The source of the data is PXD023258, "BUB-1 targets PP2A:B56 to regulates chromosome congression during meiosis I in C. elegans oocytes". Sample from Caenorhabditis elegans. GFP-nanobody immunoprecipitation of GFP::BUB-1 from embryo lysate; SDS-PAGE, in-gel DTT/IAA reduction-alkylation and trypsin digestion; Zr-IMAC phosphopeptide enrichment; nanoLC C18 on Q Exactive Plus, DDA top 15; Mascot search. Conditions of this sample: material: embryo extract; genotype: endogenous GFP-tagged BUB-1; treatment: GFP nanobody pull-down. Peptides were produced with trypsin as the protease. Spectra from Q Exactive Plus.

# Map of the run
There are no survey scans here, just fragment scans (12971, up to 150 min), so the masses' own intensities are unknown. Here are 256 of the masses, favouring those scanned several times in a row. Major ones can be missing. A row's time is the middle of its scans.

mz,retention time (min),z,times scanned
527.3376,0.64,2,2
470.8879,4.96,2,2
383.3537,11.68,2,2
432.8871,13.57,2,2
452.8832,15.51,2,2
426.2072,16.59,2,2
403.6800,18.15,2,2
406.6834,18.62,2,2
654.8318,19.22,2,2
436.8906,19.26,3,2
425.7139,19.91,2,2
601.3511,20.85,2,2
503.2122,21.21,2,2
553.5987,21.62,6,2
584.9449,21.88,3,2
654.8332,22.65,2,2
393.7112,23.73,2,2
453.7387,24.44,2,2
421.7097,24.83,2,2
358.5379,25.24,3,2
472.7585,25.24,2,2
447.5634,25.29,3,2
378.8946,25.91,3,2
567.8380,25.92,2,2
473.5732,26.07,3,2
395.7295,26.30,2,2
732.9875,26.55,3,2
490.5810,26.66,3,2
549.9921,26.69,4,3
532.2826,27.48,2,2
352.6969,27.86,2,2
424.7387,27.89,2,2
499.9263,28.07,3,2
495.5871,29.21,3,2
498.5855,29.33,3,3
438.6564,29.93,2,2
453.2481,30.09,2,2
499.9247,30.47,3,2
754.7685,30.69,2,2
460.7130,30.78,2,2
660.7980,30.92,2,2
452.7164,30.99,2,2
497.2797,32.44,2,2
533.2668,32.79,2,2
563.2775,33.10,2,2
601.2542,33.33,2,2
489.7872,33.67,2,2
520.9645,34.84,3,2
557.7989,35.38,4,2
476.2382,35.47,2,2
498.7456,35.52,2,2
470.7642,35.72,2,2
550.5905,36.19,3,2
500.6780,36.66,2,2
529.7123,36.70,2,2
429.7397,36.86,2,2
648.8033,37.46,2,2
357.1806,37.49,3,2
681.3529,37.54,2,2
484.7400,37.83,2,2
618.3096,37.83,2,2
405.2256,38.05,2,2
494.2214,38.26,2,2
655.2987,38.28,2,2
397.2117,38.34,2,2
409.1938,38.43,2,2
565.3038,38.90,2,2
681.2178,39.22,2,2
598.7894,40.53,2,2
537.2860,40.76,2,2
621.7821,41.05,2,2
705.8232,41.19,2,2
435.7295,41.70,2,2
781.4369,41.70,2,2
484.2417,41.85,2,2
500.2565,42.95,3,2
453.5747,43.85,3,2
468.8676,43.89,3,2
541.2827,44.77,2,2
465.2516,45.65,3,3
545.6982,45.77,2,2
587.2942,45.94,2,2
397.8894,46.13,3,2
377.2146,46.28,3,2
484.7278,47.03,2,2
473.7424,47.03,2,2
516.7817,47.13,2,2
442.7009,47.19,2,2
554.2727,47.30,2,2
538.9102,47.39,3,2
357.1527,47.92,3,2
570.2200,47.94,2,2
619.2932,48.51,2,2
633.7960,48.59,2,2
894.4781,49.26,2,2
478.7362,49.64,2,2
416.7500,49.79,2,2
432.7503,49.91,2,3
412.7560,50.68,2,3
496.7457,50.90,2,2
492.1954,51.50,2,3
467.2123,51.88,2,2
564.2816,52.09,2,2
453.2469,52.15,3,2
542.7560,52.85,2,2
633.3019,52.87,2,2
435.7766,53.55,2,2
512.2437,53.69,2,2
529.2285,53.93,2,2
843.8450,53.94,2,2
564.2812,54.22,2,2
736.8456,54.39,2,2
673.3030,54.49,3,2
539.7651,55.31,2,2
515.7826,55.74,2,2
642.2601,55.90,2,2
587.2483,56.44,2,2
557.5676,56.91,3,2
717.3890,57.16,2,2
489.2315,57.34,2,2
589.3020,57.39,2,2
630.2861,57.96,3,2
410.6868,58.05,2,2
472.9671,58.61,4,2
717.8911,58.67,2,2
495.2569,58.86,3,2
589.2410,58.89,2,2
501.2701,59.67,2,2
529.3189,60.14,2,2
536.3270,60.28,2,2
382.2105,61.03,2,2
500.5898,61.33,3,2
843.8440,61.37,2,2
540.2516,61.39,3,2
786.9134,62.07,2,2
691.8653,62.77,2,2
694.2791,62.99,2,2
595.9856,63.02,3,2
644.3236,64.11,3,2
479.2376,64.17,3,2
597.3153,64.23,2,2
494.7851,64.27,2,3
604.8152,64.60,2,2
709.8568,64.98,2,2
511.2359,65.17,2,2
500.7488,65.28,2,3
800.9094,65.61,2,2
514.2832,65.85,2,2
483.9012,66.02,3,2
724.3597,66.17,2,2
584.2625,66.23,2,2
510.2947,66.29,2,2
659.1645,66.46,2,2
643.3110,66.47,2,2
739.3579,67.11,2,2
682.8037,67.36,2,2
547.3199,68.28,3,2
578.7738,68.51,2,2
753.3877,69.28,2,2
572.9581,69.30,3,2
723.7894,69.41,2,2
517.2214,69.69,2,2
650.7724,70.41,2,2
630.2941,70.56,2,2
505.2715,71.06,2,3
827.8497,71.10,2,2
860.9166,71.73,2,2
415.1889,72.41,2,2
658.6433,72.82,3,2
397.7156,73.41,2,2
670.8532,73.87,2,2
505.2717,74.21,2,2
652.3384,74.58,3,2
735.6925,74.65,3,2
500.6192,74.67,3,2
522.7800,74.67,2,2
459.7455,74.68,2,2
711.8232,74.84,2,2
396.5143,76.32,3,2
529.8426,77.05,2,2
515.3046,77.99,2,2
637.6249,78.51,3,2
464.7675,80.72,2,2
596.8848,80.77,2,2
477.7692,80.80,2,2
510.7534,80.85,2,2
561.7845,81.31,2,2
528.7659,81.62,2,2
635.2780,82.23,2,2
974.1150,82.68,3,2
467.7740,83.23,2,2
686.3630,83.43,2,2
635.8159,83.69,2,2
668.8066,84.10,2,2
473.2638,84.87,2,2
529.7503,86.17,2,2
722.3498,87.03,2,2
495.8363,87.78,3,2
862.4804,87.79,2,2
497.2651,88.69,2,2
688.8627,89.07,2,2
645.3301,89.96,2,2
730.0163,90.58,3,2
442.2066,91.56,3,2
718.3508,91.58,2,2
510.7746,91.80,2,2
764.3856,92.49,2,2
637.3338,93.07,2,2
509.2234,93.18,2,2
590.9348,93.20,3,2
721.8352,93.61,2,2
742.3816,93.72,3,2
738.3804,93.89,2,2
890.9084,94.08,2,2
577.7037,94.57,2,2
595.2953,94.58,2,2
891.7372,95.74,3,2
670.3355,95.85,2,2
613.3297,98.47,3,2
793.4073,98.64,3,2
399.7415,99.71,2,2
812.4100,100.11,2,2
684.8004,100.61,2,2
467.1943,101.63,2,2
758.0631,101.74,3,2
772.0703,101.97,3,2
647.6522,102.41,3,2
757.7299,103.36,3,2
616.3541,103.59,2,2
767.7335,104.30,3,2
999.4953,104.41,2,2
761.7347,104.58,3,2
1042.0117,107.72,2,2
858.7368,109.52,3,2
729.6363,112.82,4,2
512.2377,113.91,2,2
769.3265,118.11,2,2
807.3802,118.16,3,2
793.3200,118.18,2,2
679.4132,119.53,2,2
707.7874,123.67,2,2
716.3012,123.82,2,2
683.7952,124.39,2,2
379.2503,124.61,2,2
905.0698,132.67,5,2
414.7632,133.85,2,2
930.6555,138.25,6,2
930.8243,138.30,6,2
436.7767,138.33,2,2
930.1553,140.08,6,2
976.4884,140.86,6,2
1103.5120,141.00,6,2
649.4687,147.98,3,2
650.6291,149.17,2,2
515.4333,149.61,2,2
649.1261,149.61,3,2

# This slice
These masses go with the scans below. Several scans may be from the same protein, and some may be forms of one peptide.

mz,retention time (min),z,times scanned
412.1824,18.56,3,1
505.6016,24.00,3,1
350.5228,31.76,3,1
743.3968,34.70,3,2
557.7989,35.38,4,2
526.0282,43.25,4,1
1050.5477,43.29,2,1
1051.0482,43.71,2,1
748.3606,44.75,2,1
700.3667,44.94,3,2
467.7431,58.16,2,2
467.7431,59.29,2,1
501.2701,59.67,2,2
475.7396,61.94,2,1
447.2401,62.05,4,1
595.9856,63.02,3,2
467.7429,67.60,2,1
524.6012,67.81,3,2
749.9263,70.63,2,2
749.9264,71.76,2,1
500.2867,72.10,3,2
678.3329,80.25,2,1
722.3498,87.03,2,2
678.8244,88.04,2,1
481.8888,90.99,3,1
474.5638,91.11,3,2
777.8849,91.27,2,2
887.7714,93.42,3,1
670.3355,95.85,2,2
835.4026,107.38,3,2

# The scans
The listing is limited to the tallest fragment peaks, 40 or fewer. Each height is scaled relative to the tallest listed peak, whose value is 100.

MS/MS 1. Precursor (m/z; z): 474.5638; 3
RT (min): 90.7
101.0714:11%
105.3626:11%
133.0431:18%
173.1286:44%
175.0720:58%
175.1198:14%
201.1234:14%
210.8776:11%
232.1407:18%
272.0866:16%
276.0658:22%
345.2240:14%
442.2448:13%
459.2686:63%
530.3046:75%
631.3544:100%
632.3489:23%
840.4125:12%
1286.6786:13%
Assignment: DSSIDC(+57.02)LTANLGR
Certainty: 99%
From: Mitotic checkpoint serine/threonine-protein kinase bub-1 (bub-1, Q21776)
Identified fragments: 175.1198 -> y1 | 232.1407 -> y2 | 345.2240 -> y3 | 459.2686 -> y4 | 530.3046 -> y5 | 631.3544 -> y6 | 442.2448 -> y4-NH3 | 272.0866 -> b3-H2O | 175.0720 -> a2 | 173.1286 -> internal SI-CO | 201.1234 -> internal SI | 276.0658 -> internal DC(+57.02) | 133.0431 -> Imm-C(cam)

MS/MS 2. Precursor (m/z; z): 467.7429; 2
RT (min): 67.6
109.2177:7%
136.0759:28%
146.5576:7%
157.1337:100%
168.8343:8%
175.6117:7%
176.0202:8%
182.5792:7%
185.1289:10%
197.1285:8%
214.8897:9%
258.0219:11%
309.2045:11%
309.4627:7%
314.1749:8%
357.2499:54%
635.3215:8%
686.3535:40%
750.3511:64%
Assignment: AIDMM(+15.99)PLK
Certainty: 50%
Close rivals: AIDM(+15.99)MPLK (40%)
Positional isomers that this scan does not fully resolve.
From: Mitotic checkpoint serine/threonine-protein kinase bub-1 (bub-1, Q21776)
Identified fragments (best match): 357.2499 -> y3 | 635.3215 -> y5 | 750.3511 -> y6 | 185.1289 -> b2 | 686.3535 -> y6-CH4SO | 157.1337 -> a2

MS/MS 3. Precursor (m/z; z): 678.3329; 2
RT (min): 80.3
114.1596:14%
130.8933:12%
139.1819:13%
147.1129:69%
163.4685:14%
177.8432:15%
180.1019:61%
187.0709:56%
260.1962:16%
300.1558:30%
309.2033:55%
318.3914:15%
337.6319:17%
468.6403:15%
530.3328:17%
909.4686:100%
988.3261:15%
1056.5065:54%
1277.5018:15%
Assignment: DALM(+15.99)SNDSFVIK
Certainty: 90%
From: Mitotic checkpoint serine/threonine-protein kinase bub-1 (bub-1, Q21776)
Identified fragments: 147.1129 -> y1 | 260.1962 -> y2 | 909.4686 -> y8 | 1056.5065 -> y9 | 187.0709 -> b2 | 300.1558 -> b3

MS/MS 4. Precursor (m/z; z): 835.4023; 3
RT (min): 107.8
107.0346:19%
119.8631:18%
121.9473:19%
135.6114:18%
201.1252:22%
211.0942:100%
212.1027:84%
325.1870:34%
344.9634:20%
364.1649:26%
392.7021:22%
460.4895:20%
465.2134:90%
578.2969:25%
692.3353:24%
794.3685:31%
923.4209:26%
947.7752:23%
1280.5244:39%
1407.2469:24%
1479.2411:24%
Assignment: LSIGADEIPNLTENNESEITGC(+57.02)K
Certainty: 90%
From: Mitotic checkpoint serine/threonine-protein kinase bub-1 (bub-1, Q21776)
Identified fragments: 364.1649 -> y3 | 465.2134 -> y4 | 578.2969 -> y5 | 794.3685 -> y7 | 923.4209 -> y8 | 1280.5244 -> y11 | 201.1252 -> b2 | 325.1870 -> internal IPN

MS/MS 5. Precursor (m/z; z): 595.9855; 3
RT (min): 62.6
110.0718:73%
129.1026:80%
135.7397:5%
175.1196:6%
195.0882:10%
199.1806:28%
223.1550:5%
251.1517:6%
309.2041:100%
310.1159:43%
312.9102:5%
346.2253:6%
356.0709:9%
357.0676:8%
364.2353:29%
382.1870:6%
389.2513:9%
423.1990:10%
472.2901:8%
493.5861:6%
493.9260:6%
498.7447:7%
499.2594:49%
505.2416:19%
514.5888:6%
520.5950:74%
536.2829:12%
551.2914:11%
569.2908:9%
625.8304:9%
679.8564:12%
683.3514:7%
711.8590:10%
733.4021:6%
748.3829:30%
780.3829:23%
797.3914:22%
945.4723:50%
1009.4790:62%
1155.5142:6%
Assignment: IIHGDIKPDNFM(+15.99)ITR
Certainty: 99%
From: Mitotic checkpoint serine/threonine-protein kinase bub-1 (bub-1, Q21776)
Identified fragments: 175.1196 -> y1 | 389.2513 -> y3 | 683.3514 -> y5 | 797.3914 -> y6 | 1009.4790 -> y8 | 505.2416 -> y8 2+ | 569.2908 -> y9 2+ | 711.8590 -> y12 2+ | 780.3829 -> y13 2+ | 520.5950 -> y13 3+ | 364.2353 -> b3 | 536.2829 -> b5 | 625.8304 -> b11 2+ | 472.2901 -> y4-CH4SO | 733.4021 -> y6-CH4SO | 679.8564 -> y12-CH4SO 2+ | 748.3829 -> y13-CH4SO 2+ | 346.2253 -> b3-H2O | 199.1806 -> a2 | 310.1159 -> internal HGD | 423.1990 -> internal IHGD | 110.0718 -> Imm-H

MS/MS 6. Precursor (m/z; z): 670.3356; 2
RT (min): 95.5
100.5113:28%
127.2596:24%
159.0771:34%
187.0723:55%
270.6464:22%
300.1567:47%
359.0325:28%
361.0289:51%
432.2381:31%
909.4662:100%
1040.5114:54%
Compared with scan 3, the neutral mass is about 15.99 Da lighter. Recurring here: that scan's b2, b3 and y8. Shifted by that mass: that scan's y9 to 1040.5114.
Assignment: DALMSNDSFVIK
Certainty: 90%
From: Mitotic checkpoint serine/threonine-protein kinase bub-1 (bub-1, Q21776)
Identified fragments: 909.4662 -> y8 | 1040.5114 -> y9 | 187.0723 -> b2 | 300.1567 -> b3 | 159.0771 -> a2

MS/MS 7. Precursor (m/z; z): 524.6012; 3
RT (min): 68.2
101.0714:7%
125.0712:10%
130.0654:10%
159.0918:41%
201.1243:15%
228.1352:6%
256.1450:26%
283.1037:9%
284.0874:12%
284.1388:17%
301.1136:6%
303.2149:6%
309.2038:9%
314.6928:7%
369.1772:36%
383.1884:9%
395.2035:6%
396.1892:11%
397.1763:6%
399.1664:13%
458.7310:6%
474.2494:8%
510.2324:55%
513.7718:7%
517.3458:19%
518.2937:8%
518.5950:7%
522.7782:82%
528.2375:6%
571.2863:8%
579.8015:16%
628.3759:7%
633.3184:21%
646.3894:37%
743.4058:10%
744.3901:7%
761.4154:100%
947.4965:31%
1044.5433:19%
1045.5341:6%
Assignment: QGDINPWDETLRK
Certainty: 99%
From: Mitotic checkpoint serine/threonine-protein kinase bub-1 (bub-1, Q21776)
Identified fragments: 303.2149 -> y2 | 517.3458 -> y4 | 646.3894 -> y5 | 761.4154 -> y6 | 947.4965 -> y7 | 474.2494 -> y7 2+ | 1044.5433 -> y8 | 522.7782 -> y8 2+ | 579.8015 -> y9 2+ | 301.1136 -> b3 | 528.2375 -> b5 | 628.3759 -> y5-H2O | 314.6928 -> y5-H2O 2+ | 743.4058 -> y6-H2O | 744.3901 -> y6-NH3 | 513.7718 -> y8-H2O 2+ | 571.2863 -> y9-NH3 2+ | 283.1037 -> b3-H2O | 284.0874 -> b3-NH3 | 396.1892 -> b4-H2O | 397.1763 -> b4-NH3 | 510.2324 -> b5-H2O | 101.0714 -> a1 | 518.5950 -> parent-H2O 3+ | 228.1352 -> internal IN | 256.1450 -> internal PW-CO | 284.1388 -> internal PW | 399.1664 -> internal PWD | 159.0918 -> Imm-W

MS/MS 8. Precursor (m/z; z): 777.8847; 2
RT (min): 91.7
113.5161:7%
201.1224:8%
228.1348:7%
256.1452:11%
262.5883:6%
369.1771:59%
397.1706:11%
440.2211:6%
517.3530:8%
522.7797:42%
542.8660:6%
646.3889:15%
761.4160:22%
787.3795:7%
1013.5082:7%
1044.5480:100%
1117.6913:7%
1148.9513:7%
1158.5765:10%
Relative to scan 7, the neutral mass is about 17.03 Da lighter. Shared peaks include that scan's y4, y5, y6, y8 and y8 2+.
Assignment: (-17.03)-QGDINPWDETLRK
Certainty: 90%
From: Mitotic checkpoint serine/threonine-protein kinase bub-1 (bub-1, Q21776)
Identified fragments: 517.3530 -> y4 | 646.3889 -> y5 | 761.4160 -> y6 | 1044.5480 -> y8 | 522.7797 -> y8 2+ | 1158.5765 -> y9 | 397.1706 -> b4 | 369.1771 -> a4 | 228.1348 -> internal IN

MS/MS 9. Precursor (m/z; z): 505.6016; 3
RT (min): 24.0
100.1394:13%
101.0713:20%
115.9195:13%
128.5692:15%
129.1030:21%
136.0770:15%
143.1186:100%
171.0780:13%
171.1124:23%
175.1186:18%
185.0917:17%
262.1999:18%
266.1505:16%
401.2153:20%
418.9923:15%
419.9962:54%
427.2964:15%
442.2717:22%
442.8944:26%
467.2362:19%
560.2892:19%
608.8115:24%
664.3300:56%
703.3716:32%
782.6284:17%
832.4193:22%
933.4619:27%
Assignment: AVQPSVTESSKPER
Certainty: 99%
From: Mitotic checkpoint serine/threonine-protein kinase bub-1 (bub-1, Q21776)
Identified fragments: 175.1186 -> y1 | 401.2153 -> y3 | 703.3716 -> y6 | 832.4193 -> y7 | 933.4619 -> y8 | 467.2362 -> y8 2+ | 560.2892 -> y10 2+ | 608.8115 -> y11 2+ | 171.1124 -> b2 | 664.3300 -> y12-NH3 2+ | 143.1186 -> a2 | 185.0917 -> internal PS | 101.0713 -> Imm-Q

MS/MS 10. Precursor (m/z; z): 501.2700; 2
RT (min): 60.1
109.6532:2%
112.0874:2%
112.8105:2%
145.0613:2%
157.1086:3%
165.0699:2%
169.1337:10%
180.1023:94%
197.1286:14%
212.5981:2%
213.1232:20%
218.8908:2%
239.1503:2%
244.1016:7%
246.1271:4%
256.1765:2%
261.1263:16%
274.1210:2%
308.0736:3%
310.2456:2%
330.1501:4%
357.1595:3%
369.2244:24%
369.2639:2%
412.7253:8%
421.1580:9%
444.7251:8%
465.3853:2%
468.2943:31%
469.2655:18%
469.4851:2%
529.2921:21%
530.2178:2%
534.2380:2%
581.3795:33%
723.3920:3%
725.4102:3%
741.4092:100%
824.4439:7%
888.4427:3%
Assignment: LM(+15.99)C(+57.02)LVRPP
Certainty: 99%
From: Mitotic checkpoint serine/threonine-protein kinase bub-1 (bub-1, Q21776)
Identified fragments: 213.1232 -> y2 | 369.2244 -> y3 | 468.2943 -> y4 | 581.3795 -> y5 | 741.4092 -> y6 | 888.4427 -> y7 | 444.7251 -> y7 2+ | 261.1263 -> b2 | 421.1580 -> b3 | 534.2380 -> b4 | 824.4439 -> y7-CH4SO | 412.7253 -> y7-CH4SO 2+ | 197.1286 -> b2-CH4SO | 357.1595 -> b3-CH4SO | 725.4102 -> b6-CH4SO | 469.2655 -> parent-CH4SO 2+ | 246.1271 -> internal C(+57.02)L-CO | 256.1765 -> internal VR | 274.1210 -> internal C(+57.02)L | 308.0736 -> internal M(+15.99)C(+57.02) | 369.2639 -> internal LVR | 529.2921 -> internal C(+57.02)LVR | 112.0874 -> Imm-R-NH3

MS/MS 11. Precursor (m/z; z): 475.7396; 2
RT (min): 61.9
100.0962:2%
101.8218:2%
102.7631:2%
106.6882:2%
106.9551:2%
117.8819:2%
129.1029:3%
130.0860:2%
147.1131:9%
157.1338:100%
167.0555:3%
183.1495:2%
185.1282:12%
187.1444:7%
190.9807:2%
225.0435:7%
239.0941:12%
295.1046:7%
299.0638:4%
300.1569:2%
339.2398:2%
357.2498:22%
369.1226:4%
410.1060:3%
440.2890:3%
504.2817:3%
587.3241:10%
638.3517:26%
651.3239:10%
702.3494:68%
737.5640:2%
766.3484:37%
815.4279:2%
Assignment: AIDM(+15.99)M(+15.99)PLK
Certainty: 99%
From: Mitotic checkpoint serine/threonine-protein kinase bub-1 (bub-1, Q21776)
Identified fragments: 147.1131 -> y1 | 357.2498 -> y3 | 504.2817 -> y4 | 651.3239 -> y5 | 766.3484 -> y6 | 185.1282 -> b2 | 300.1569 -> b3 | 129.1029 -> y1-H2O | 130.0860 -> y1-NH3 | 339.2398 -> y3-H2O | 440.2890 -> y4-CH4SO | 587.3241 -> y5-CH4SO | 702.3494 -> y6-CH4SO | 157.1338 -> a2 | 410.1060 -> internal DM(+15.99)M(+15.99)

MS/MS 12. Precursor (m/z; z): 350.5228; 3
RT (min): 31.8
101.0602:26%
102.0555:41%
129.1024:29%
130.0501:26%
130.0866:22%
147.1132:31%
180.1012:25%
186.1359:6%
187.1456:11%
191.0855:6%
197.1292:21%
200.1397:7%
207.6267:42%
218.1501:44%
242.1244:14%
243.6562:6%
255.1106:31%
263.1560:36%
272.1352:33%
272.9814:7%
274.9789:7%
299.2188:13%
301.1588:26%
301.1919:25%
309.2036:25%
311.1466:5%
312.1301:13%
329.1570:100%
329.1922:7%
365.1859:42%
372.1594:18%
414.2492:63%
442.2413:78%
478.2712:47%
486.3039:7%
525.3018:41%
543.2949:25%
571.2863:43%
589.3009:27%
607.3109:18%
Assignment: DRGLELM(+15.99)AK with an M+1 precursor
Certainty: 99%
From: Mitotic checkpoint serine/threonine-protein kinase bub-1 (bub-1, Q21776)
Identified fragments: 147.1132 -> y1 | 218.1501 -> y2 | 365.1859 -> y3 | 478.2712 -> y4 | 607.3109 -> y5 | 272.1352 -> b2 | 329.1570 -> b3 | 442.2413 -> b4 | 571.2863 -> b5 | 129.1024 -> y1-H2O | 130.0866 -> y1-NH3 | 200.1397 -> y2-H2O | 589.3009 -> y5-H2O | 255.1106 -> b2-NH3 | 311.1466 -> b3-H2O | 312.1301 -> b3-NH3 | 301.1588 -> a3 | 414.2492 -> a4 | 102.0555 -> Imm-E

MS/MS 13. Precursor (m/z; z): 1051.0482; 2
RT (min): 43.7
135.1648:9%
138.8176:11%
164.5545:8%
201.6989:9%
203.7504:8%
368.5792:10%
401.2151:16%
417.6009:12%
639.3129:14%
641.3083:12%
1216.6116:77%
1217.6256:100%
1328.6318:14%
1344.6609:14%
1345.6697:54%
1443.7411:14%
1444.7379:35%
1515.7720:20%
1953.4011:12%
Assignment: SLAANQAVQPSVTESSKPER with an M+2 precursor
Certainty: 55%
From: Mitotic checkpoint serine/threonine-protein kinase bub-1 (bub-1, Q21776), if the peptide is right
Identified fragments: 401.2151 -> y3 | 1216.6116 -> y11 | 1344.6609 -> y12 | 1443.7411 -> y13 | 639.3129 -> b7-NH3 | 1217.6256 -> y11 iso1 | 1345.6697 -> y12 iso1 | 1444.7379 -> y13 iso1

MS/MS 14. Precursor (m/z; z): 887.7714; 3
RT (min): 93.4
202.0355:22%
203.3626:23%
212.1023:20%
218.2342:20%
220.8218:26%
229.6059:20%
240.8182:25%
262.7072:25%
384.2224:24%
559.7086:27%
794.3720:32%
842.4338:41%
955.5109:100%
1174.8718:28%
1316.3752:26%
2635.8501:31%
Assignment: RLSIGADEIPNLTENNESEITGC(+57.02)K with an M+1 precursor
Certainty: 60%
From: Mitotic checkpoint serine/threonine-protein kinase bub-1 (bub-1, Q21776), if the peptide is right
Identified fragments: 794.3720 -> y7 | 842.4338 -> b8 | 955.5109 -> b9

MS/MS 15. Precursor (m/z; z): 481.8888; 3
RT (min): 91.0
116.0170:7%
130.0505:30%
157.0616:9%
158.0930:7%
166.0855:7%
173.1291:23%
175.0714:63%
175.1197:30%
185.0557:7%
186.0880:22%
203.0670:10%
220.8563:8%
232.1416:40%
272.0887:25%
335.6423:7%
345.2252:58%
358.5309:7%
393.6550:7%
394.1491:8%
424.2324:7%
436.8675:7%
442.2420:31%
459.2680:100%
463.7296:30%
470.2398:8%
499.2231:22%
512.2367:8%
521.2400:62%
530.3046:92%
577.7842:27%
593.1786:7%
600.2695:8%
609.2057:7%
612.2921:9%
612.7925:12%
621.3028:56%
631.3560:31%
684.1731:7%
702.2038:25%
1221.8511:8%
Compared with scan 1, this peptide measures about 21.97 Da heavier. The peaks in common include that scan's y1, y2, y3, y4, y5 and y6.
Assignment: DSSIDC(+57.02)LTANLGR plus a sodium ion in place of a proton (+21.982 Da), site not determined
Certainty: 90%
From: Mitotic checkpoint serine/threonine-protein kinase bub-1 (bub-1, Q21776)
Identified fragments: 175.1197 -> y1 | 232.1416 -> y2 | 345.2252 -> y3 | 459.2680 -> y4 | 530.3046 -> y5 | 631.3560 -> y6 | 521.2400 -> y9 2+ | 577.7842 -> y10 2+ | 621.3028 -> y11 2+ | 203.0670 -> b2 | 158.0930 -> y1-NH3 | 442.2420 -> y4-NH3 | 512.2367 -> y9-H2O 2+ | 612.2921 -> y11-H2O 2+ | 612.7925 -> y11-NH3 2+ | 185.0557 -> b2-H2O | 272.0887 -> b3-H2O | 175.0714 -> a2 | 186.0880 -> internal AN

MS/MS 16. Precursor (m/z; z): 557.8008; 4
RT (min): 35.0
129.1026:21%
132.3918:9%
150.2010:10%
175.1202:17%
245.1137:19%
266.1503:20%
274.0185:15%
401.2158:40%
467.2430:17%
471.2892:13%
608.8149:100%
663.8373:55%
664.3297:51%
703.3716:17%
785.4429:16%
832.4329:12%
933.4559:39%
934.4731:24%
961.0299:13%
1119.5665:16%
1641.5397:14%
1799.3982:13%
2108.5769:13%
Assignment: KSLAANQAVQPSVTESSKPER with an M+1 precursor
Certainty: 90%
From: Mitotic checkpoint serine/threonine-protein kinase bub-1 (bub-1, Q21776)
Identified fragments: 175.1202 -> y1 | 401.2158 -> y3 | 703.3716 -> y6 | 933.4559 -> y8 | 467.2430 -> y8 2+ | 1119.5665 -> y10 | 608.8149 -> y11 2+ | 471.2892 -> b5 | 663.8373 -> y12-H2O 2+ | 664.3297 -> y12-NH3 2+

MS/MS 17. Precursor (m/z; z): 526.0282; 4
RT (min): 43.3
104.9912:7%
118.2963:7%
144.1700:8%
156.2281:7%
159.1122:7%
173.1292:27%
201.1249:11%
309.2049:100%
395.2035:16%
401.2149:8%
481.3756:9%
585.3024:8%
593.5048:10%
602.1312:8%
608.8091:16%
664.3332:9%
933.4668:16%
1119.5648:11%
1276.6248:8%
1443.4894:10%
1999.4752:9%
Assignment: SLAANQAVQPSVTESSKPER with an M+2 precursor
Certainty: 90%
From: Mitotic checkpoint serine/threonine-protein kinase bub-1 (bub-1, Q21776)
Identified fragments: 401.2149 -> y3 | 933.4668 -> y8 | 1119.5648 -> y10 | 608.8091 -> y11 2+ | 201.1249 -> b2 | 585.3024 -> b6 | 664.3332 -> y12-NH3 2+ | 173.1292 -> a2

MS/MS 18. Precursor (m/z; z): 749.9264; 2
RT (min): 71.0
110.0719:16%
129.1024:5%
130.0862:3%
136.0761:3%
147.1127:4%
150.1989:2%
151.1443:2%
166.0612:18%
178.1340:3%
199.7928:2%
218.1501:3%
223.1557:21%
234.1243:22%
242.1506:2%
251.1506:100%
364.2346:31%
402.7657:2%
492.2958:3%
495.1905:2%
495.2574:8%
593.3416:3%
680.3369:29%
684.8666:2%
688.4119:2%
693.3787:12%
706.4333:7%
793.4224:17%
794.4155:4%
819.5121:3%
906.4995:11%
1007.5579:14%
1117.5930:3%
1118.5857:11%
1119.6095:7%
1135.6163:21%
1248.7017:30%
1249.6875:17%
Assignment: LHIQTLIGQGGYAK
Certainty: 99%
From: Mitotic checkpoint serine/threonine-protein kinase bub-1 (bub-1, Q21776)
Identified fragments: 147.1127 -> y1 | 218.1501 -> y2 | 495.2574 -> y5 | 680.3369 -> y7 | 793.4224 -> y8 | 906.4995 -> y9 | 1007.5579 -> y10 | 1135.6163 -> y11 | 1248.7017 -> y12 | 693.3787 -> y13 2+ | 251.1506 -> b2 | 364.2346 -> b3 | 492.2958 -> b4 | 593.3416 -> b5 | 706.4333 -> b6 | 819.5121 -> b7 | 129.1024 -> y1-H2O | 130.0862 -> y1-NH3 | 1117.5930 -> y11-H2O | 1118.5857 -> y11-NH3 | 684.8666 -> y13-NH3 2+ | 688.4119 -> b6-H2O | 223.1557 -> a2 | 242.1506 -> internal IQ | 110.0719 -> Imm-H | 136.0761 -> Imm-Y

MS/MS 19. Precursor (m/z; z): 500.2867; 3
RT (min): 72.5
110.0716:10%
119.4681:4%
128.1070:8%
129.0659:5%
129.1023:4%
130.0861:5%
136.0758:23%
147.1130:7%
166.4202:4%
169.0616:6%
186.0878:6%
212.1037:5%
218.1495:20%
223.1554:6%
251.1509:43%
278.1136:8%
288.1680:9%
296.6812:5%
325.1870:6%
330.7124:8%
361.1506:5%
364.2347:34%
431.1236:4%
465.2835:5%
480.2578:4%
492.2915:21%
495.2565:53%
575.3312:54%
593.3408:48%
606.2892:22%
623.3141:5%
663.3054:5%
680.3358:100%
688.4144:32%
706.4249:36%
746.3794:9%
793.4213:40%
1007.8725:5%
Same neutral mass as scan 18, at another charge. Recurring here: that scan's b4, b5, b6, y1, y2, y5, y7 and y8.
Assignment: LHIQTLIGQGGYAK
Certainty: 99%
From: Mitotic checkpoint serine/threonine-protein kinase bub-1 (bub-1, Q21776)
Identified fragments: 147.1130 -> y1 | 218.1495 -> y2 | 495.2565 -> y5 | 623.3141 -> y6 | 680.3358 -> y7 | 793.4213 -> y8 | 251.1509 -> b2 | 364.2347 -> b3 | 492.2915 -> b4 | 593.3408 -> b5 | 706.4249 -> b6 | 129.1023 -> y1-H2O | 130.0861 -> y1-NH3 | 606.2892 -> y6-NH3 | 663.3054 -> y7-NH3 | 575.3312 -> b5-H2O | 288.1680 -> b5-H2O 2+ | 688.4144 -> b6-H2O | 223.1554 -> a2 | 186.0878 -> internal GQ | 278.1136 -> internal GGY | 480.2578 -> internal HIQT | 110.0716 -> Imm-H | 136.0758 -> Imm-Y

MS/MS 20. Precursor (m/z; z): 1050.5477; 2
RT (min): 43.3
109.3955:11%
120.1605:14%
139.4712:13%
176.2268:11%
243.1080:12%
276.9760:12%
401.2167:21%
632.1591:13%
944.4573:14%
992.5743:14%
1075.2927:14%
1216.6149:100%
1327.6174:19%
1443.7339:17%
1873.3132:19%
Assignment: SLAANQAVQPSVTESSKPER with an M+1 precursor
Certainty: 60%
From: Mitotic checkpoint serine/threonine-protein kinase bub-1 (bub-1, Q21776), if the peptide is right
Identified fragments: 401.2167 -> y3 | 1216.6149 -> y11 | 1443.7339 -> y13 | 243.1080 -> internal NQ

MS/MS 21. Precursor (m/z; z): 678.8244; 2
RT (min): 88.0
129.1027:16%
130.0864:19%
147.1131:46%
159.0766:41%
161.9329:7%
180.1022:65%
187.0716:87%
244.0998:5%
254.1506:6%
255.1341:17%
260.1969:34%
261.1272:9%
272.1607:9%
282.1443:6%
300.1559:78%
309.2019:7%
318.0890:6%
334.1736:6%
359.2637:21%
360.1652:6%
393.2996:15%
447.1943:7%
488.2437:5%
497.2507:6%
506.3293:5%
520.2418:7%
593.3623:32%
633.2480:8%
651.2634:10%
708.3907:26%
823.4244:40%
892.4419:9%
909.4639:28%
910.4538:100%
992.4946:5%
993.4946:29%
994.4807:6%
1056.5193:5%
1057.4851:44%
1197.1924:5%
Relative to scan 3, this peptide measures about 0.98 Da heavier. The peaks in common include that scan's b2, b3, y1 and y2. Moved by the same mass: that scan's y8 to 910.4538, y9 to 1057.4851.
Assignment: DALM(+15.99)SN(+0.98)DSFVIK
Certainty: 99%
From: Mitotic checkpoint serine/threonine-protein kinase bub-1 (bub-1, Q21776)
Identified fragments: 147.1131 -> y1 | 260.1969 -> y2 | 359.2637 -> y3 | 506.3293 -> y4 | 593.3623 -> y5 | 708.3907 -> y6 | 823.4244 -> y7 | 910.4538 -> y8 | 1057.4851 -> y9 | 187.0716 -> b2 | 300.1559 -> b3 | 447.1943 -> b4 | 129.1027 -> y1-H2O | 130.0864 -> y1-NH3 | 892.4419 -> y8-H2O | 993.4946 -> y9-CH4SO | 520.2418 -> y9-H2O 2+ | 282.1443 -> b3-H2O | 159.0766 -> a2 | 272.1607 -> a3 | 261.1272 -> internal LM(+15.99) | 334.1736 -> internal SFV

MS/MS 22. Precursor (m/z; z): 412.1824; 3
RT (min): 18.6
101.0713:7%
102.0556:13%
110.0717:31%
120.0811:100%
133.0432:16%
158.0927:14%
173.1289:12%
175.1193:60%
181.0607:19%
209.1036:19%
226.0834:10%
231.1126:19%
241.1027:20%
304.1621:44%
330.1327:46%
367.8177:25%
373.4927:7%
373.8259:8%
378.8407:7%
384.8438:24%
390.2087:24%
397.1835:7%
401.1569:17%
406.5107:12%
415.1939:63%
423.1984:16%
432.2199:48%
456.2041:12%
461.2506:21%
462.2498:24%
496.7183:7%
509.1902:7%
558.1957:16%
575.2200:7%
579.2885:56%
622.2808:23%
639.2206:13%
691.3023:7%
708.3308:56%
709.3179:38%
Assignment: QNM(+15.99)HEFQER
Certainty: 99%
From: Mitotic checkpoint serine/threonine-protein kinase bub-1 (bub-1, Q21776)
Identified fragments: 175.1193 -> y1 | 304.1621 -> y2 | 432.2199 -> y3 | 579.2885 -> y4 | 708.3308 -> y5 | 423.1984 -> y6 2+ | 496.7183 -> y7 2+ | 158.0927 -> y1-NH3 | 415.1939 -> y3-NH3 | 691.3023 -> y5-NH3 | 226.0834 -> b2-NH3 | 509.1902 -> b4-H2O | 639.2206 -> b5-NH3 | 101.0713 -> a1 | 102.0556 -> Imm-E | 110.0717 -> Imm-H | 120.0811 -> Imm-F

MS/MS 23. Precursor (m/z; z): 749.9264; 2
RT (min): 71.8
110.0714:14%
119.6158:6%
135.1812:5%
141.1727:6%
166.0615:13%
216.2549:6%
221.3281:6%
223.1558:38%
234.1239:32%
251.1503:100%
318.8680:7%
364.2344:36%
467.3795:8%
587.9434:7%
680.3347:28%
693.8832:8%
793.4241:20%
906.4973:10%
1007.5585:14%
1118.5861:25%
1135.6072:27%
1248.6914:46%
Same precursor as scan 18. Shared peaks include scan 18's b2, b3, y7, y8, y9, y10, y11 and y12.
Assignment: LHIQTLIGQGGYAK
Certainty: 90%
From: Mitotic checkpoint serine/threonine-protein kinase bub-1 (bub-1, Q21776)
Identified fragments: 680.3347 -> y7 | 793.4241 -> y8 | 906.4973 -> y9 | 1007.5585 -> y10 | 1135.6072 -> y11 | 1248.6914 -> y12 | 251.1503 -> b2 | 364.2344 -> b3 | 1118.5861 -> y11-NH3 | 223.1558 -> a2 | 110.0714 -> Imm-H

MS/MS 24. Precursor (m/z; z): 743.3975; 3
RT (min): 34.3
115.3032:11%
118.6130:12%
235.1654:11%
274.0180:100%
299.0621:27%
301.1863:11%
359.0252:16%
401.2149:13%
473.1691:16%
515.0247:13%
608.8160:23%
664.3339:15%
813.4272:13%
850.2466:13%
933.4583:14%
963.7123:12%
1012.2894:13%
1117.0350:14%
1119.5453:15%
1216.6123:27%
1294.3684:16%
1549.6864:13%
Assignment: KSLAANQAVQPSVTESSKPER with an M+1 precursor
Certainty: 60%
From: Mitotic checkpoint serine/threonine-protein kinase bub-1 (bub-1, Q21776), if the peptide is right
Identified fragments: 401.2149 -> y3 | 933.4583 -> y8 | 1119.5453 -> y10 | 1216.6123 -> y11 | 608.8160 -> y11 2+ | 664.3339 -> y12-NH3 2+

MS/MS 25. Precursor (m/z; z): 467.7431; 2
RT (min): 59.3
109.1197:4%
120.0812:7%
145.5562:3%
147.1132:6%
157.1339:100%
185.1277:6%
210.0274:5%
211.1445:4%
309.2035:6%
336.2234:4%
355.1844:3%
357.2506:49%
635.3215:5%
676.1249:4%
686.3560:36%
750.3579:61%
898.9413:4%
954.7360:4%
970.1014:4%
Relative to scan 11, the neutral mass is about 15.99 Da lighter. Recurring here: that scan's b2, y1 and y3. Moved by the same mass: scan 11's y5 to 635.3215, y6 to 750.3579.
Assignment: AIDMM(+15.99)PLK
Certainty: 55%
Close rivals: AIDM(+15.99)MPLK (40%)
Positional isomers that this scan does not fully resolve.
From: Mitotic checkpoint serine/threonine-protein kinase bub-1 (bub-1, Q21776)
Identified fragments (best match): 147.1132 -> y1 | 357.2506 -> y3 | 635.3215 -> y5 | 750.3579 -> y6 | 185.1277 -> b2 | 686.3560 -> y6-CH4SO | 157.1339 -> a2 | 211.1445 -> internal PL

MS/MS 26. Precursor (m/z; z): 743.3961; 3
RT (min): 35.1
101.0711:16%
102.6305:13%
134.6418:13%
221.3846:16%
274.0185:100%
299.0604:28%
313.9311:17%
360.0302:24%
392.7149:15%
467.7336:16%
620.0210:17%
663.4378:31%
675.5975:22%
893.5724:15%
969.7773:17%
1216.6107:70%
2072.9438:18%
Assignment: KSLAANQAVQPSVTESSKPER with an M+1 precursor
Certainty: 55%
From: Mitotic checkpoint serine/threonine-protein kinase bub-1 (bub-1, Q21776), if the peptide is right
Identified fragments: 1216.6107 -> y11 | 392.7149 -> b8 2+ | 101.0711 -> Imm-Q

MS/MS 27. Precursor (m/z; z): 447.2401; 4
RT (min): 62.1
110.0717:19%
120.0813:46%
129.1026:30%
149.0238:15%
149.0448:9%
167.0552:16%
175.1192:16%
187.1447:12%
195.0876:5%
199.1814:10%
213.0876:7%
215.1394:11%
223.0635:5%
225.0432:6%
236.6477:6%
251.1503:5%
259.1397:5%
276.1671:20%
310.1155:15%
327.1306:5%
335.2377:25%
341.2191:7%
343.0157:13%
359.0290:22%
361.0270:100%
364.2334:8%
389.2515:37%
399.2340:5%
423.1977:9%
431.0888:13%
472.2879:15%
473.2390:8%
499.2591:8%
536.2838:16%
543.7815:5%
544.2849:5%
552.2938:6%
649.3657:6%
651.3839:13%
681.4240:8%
Same neutral mass as scan 5, at another charge. The peaks in common include that scan's b3, b5, y1 and y3.
Assignment: IIHGDIKPDNFM(+15.99)ITR
Certainty: 98%
From: Mitotic checkpoint serine/threonine-protein kinase bub-1 (bub-1, Q21776)
Identified fragments: 175.1192 -> y1 | 276.1671 -> y2 | 389.2515 -> y3 | 364.2334 -> b3 | 536.2838 -> b5 | 649.3657 -> b6 | 552.2938 -> b10 2+ | 259.1397 -> y2-NH3 | 472.2879 -> y4-CH4SO | 543.7815 -> b10-NH3 2+ | 199.1814 -> a2 | 310.1155 -> internal HGD | 327.1306 -> internal PDN | 423.1977 -> internal IHGD | 110.0717 -> Imm-H | 120.0813 -> Imm-F | 544.2849 -> b10-NH3 2+ iso1

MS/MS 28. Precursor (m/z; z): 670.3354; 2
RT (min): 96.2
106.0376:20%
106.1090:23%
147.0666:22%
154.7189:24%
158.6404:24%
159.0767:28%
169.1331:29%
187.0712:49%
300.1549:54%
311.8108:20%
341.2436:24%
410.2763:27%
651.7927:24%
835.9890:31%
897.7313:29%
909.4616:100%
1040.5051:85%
The same precursor as scan 6. Shared peaks include that scan's b2, b3, y8 and y9.
Assignment: DALMSNDSFVIK
Certainty: 90%
From: Mitotic checkpoint serine/threonine-protein kinase bub-1 (bub-1, Q21776)
Identified fragments: 909.4616 -> y8 | 1040.5051 -> y9 | 187.0712 -> b2 | 300.1549 -> b3 | 159.0767 -> a2

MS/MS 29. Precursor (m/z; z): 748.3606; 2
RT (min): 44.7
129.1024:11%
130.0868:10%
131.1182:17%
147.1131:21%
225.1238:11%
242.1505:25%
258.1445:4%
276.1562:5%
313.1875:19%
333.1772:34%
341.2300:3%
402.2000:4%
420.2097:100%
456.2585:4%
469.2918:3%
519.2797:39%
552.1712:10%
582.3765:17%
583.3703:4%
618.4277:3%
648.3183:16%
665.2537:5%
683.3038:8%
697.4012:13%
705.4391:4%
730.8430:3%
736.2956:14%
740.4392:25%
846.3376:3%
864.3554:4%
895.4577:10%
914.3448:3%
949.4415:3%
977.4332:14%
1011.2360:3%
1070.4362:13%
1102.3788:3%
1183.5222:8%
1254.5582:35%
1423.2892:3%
Assignment: IQALRDC(+47.98)EVSGEK
Certainty: 90%
From: Mitotic checkpoint serine/threonine-protein kinase bub-1 (bub-1, Q21776)
Identified fragments: 147.1131 -> y1 | 276.1562 -> y2 | 333.1772 -> y3 | 420.2097 -> y4 | 519.2797 -> y5 | 648.3183 -> y6 | 914.3448 -> y8 | 1070.4362 -> y9 | 1183.5222 -> y10 | 1254.5582 -> y11 | 242.1505 -> b2 | 313.1875 -> b3 | 582.3765 -> b5 | 697.4012 -> b6 | 977.4332 -> b8 | 129.1024 -> y1-H2O | 130.0868 -> y1-NH3 | 258.1445 -> y2-H2O | 402.2000 -> y4-H2O | 683.3038 -> y12-NH3 2+ | 225.1238 -> b2-NH3 | 949.4415 -> a8 | 341.2300 -> internal ALR | 456.2585 -> internal ALRD | 469.2918 -> internal QALR | 552.1712 -> internal RDC(+47.98)E

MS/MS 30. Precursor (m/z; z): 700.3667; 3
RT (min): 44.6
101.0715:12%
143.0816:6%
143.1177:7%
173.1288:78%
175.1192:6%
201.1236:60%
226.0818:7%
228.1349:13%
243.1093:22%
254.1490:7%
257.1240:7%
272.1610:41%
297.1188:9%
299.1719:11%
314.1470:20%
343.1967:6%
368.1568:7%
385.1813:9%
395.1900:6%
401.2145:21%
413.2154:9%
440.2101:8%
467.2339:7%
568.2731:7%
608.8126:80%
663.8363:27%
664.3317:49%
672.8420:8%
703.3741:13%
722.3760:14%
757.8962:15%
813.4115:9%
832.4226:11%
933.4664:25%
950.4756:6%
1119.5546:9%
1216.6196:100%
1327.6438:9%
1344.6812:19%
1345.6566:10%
Compared with scan 9, the neutral mass is about 584.30 Da heavier. Recurring here: scan 9's y1, y3, y6, y7, y8, y8 2+ and y11 2+.
Assignment: SLAANQAVQPSVTESSKPER
Certainty: 99%
From: Mitotic checkpoint serine/threonine-protein kinase bub-1 (bub-1, Q21776)
Identified fragments: 175.1192 -> y1 | 401.2145 -> y3 | 703.3741 -> y6 | 832.4226 -> y7 | 933.4664 -> y8 | 467.2339 -> y8 2+ | 1216.6196 -> y11 | 608.8126 -> y11 2+ | 1344.6812 -> y12 | 672.8420 -> y12 2+ | 722.3760 -> y13 2+ | 757.8962 -> y14 2+ | 201.1236 -> b2 | 272.1610 -> b3 | 343.1967 -> b4 | 1327.6438 -> y12-NH3 | 663.8363 -> y12-H2O 2+ | 664.3317 -> y12-NH3 2+ | 813.4115 -> y15-NH3 2+ | 254.1490 -> b3-H2O | 440.2101 -> b5-NH3 | 568.2731 -> b6-NH3 | 173.1288 -> a2 | 143.0816 -> internal AA | 228.1349 -> internal VQ | 243.1093 -> internal NQ | 257.1240 -> internal AAN | 299.1719 -> internal QAV | 314.1470 -> internal ANQ | 385.1813 -> internal AANQ | 413.2154 -> internal NQAV | 101.0715 -> Imm-Q

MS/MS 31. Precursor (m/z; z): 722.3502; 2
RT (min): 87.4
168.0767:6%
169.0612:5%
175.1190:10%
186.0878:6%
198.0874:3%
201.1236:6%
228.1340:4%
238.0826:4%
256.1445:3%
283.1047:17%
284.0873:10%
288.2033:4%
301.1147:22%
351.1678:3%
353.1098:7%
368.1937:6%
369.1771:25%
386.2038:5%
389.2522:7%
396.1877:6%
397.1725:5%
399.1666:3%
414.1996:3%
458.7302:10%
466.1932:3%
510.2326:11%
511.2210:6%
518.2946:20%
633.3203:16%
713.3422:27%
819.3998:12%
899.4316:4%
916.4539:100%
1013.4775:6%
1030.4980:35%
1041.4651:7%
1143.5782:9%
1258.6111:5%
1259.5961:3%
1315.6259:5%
Against scan 7, this peptide measures about 128.10 Da lighter. The peaks in common include scan 7's b3. Shifted by that mass: scan 7's y2 to 175.1190 (y1 here), y4 to 389.2522 (y3 here), y5 to 518.2946 (y4 here), y6 to 633.3203 (y5 here), y7 to 819.3998 (y6 here).
Assignment: QGDINPWDETLR
Certainty: 99%
From: Mitotic checkpoint serine/threonine-protein kinase bub-1 (bub-1, Q21776)
Identified fragments: 175.1190 -> y1 | 288.2033 -> y2 | 389.2522 -> y3 | 518.2946 -> y4 | 633.3203 -> y5 | 819.3998 -> y6 | 916.4539 -> y7 | 458.7302 -> y7 2+ | 1030.4980 -> y8 | 1143.5782 -> y9 | 1258.6111 -> y10 | 1315.6259 -> y11 | 186.0878 -> b2 | 301.1147 -> b3 | 414.1996 -> b4 | 899.4316 -> y7-NH3 | 1013.4775 -> y8-NH3 | 168.0767 -> b2-H2O | 169.0612 -> b2-NH3 | 283.1047 -> b3-H2O | 284.0873 -> b3-NH3 | 396.1877 -> b4-H2O | 397.1725 -> b4-NH3 | 510.2326 -> b5-H2O | 511.2210 -> b5-NH3 | 386.2038 -> a4 | 713.3422 -> parent-H2O 2+ | 228.1340 -> internal IN | 399.1666 -> internal PWD

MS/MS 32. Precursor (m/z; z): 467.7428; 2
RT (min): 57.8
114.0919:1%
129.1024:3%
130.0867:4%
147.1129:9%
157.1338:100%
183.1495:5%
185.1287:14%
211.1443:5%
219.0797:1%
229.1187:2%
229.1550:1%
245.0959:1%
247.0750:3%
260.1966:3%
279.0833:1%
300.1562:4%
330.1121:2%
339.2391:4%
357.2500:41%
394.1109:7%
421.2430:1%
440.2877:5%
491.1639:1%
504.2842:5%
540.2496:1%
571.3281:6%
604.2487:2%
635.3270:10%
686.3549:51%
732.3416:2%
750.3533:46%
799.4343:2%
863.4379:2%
Compared with scan 11, this peptide measures about 15.99 Da lighter. The peaks in common include scan 11's b2, b3, y1, y3 and y4. Shifted by that mass: that scan's y5 to 635.3270, y6 to 750.3533.
Assignment: AIDMM(+15.99)PLK
Certainty: 98%
From: Mitotic checkpoint serine/threonine-protein kinase bub-1 (bub-1, Q21776)
Identified fragments: 147.1129 -> y1 | 260.1966 -> y2 | 357.2500 -> y3 | 504.2842 -> y4 | 635.3270 -> y5 | 750.3533 -> y6 | 863.4379 -> y7 | 185.1287 -> b2 | 300.1562 -> b3 | 129.1024 -> y1-H2O | 130.0867 -> y1-NH3 | 339.2391 -> y3-H2O | 440.2877 -> y4-CH4SO | 571.3281 -> y5-CH4SO | 686.3549 -> y6-CH4SO | 732.3416 -> y6-H2O | 799.4343 -> y7-CH4SO | 157.1338 -> a2 | 183.1495 -> internal PL-CO | 211.1443 -> internal PL | 219.0797 -> internal DM-CO | 229.1187 -> internal ID | 245.0959 -> internal M(+15.99)P | 247.0750 -> internal DM | 279.0833 -> internal MM(+15.99) | 394.1109 -> internal DMM(+15.99) | 491.1639 -> internal DMM(+15.99)P

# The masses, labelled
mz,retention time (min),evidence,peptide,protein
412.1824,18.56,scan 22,QNM(+15.99)HEFQER,bub-1
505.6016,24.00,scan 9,AVQPSVTESSKPER,bub-1
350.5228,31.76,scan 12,DRGLELM(+15.99)AK with an M+1 precursor,bub-1
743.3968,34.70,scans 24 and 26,KSLAANQAVQPSVTESSKPER with an M+1 precursor (uncertain),"bub-1, if the peptide is right"
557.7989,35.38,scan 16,KSLAANQAVQPSVTESSKPER with an M+1 precursor,bub-1
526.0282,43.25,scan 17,SLAANQAVQPSVTESSKPER with an M+2 precursor,bub-1
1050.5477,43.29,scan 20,SLAANQAVQPSVTESSKPER with an M+1 precursor (uncertain),"bub-1, if the peptide is right"
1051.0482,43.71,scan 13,SLAANQAVQPSVTESSKPER with an M+2 precursor (uncertain),"bub-1, if the peptide is right"
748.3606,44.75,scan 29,IQALRDC(+47.98)EVSGEK,bub-1
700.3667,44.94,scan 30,SLAANQAVQPSVTESSKPER,bub-1
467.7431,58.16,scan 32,AIDMM(+15.99)PLK,bub-1
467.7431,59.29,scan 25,AIDMM(+15.99)PLK (site uncertain),bub-1
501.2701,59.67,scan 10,LM(+15.99)C(+57.02)LVRPP,bub-1
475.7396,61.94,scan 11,AIDM(+15.99)M(+15.99)PLK,bub-1
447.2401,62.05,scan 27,IIHGDIKPDNFM(+15.99)ITR,bub-1
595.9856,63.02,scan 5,IIHGDIKPDNFM(+15.99)ITR,bub-1
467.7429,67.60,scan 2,AIDMM(+15.99)PLK (site uncertain),bub-1
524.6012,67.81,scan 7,QGDINPWDETLRK,bub-1
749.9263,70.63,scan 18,LHIQTLIGQGGYAK,bub-1
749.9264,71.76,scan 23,LHIQTLIGQGGYAK,bub-1
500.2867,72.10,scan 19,LHIQTLIGQGGYAK,bub-1
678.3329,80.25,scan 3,DALM(+15.99)SNDSFVIK,bub-1
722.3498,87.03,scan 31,QGDINPWDETLR,bub-1
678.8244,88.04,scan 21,DALM(+15.99)SN(+0.98)DSFVIK,bub-1
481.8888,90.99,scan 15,DSSIDC(+57.02)LTANLGR + a sodium ion in place of a proton (+21.982 Da) (site open),bub-1
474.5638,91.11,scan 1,DSSIDC(+57.02)LTANLGR,bub-1
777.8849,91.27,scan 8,(-17.03)-QGDINPWDETLRK,bub-1
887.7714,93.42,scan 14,RLSIGADEIPNLTENNESEITGC(+57.02)K with an M+1 precursor (uncertain),"bub-1, if the peptide is right"
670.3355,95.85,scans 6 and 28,DALMSNDSFVIK,bub-1
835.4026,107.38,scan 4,LSIGADEIPNLTENNESEITGC(+57.02)K,bub-1

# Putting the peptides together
- Scans 1, 2, 3, 4, 5, 6, 7, 8, 9, 10, 11, 12, 15, 16, 17, 18, 19, 21, 22, 23, 25, 27, 28, 29, 30, 31 and 32: 15 peptides of Mitotic checkpoint serine/threonine-protein kinase bub-1 (bub-1, Q21776). These scans cover residues 572-592, 597-609, 611-633, 643-655, 657-673, 677-703, 740-748, 810-824, 833-844 and 851-858 of its 987 residues. Scans 13, 14, 20, 24 and 26 may belong here too.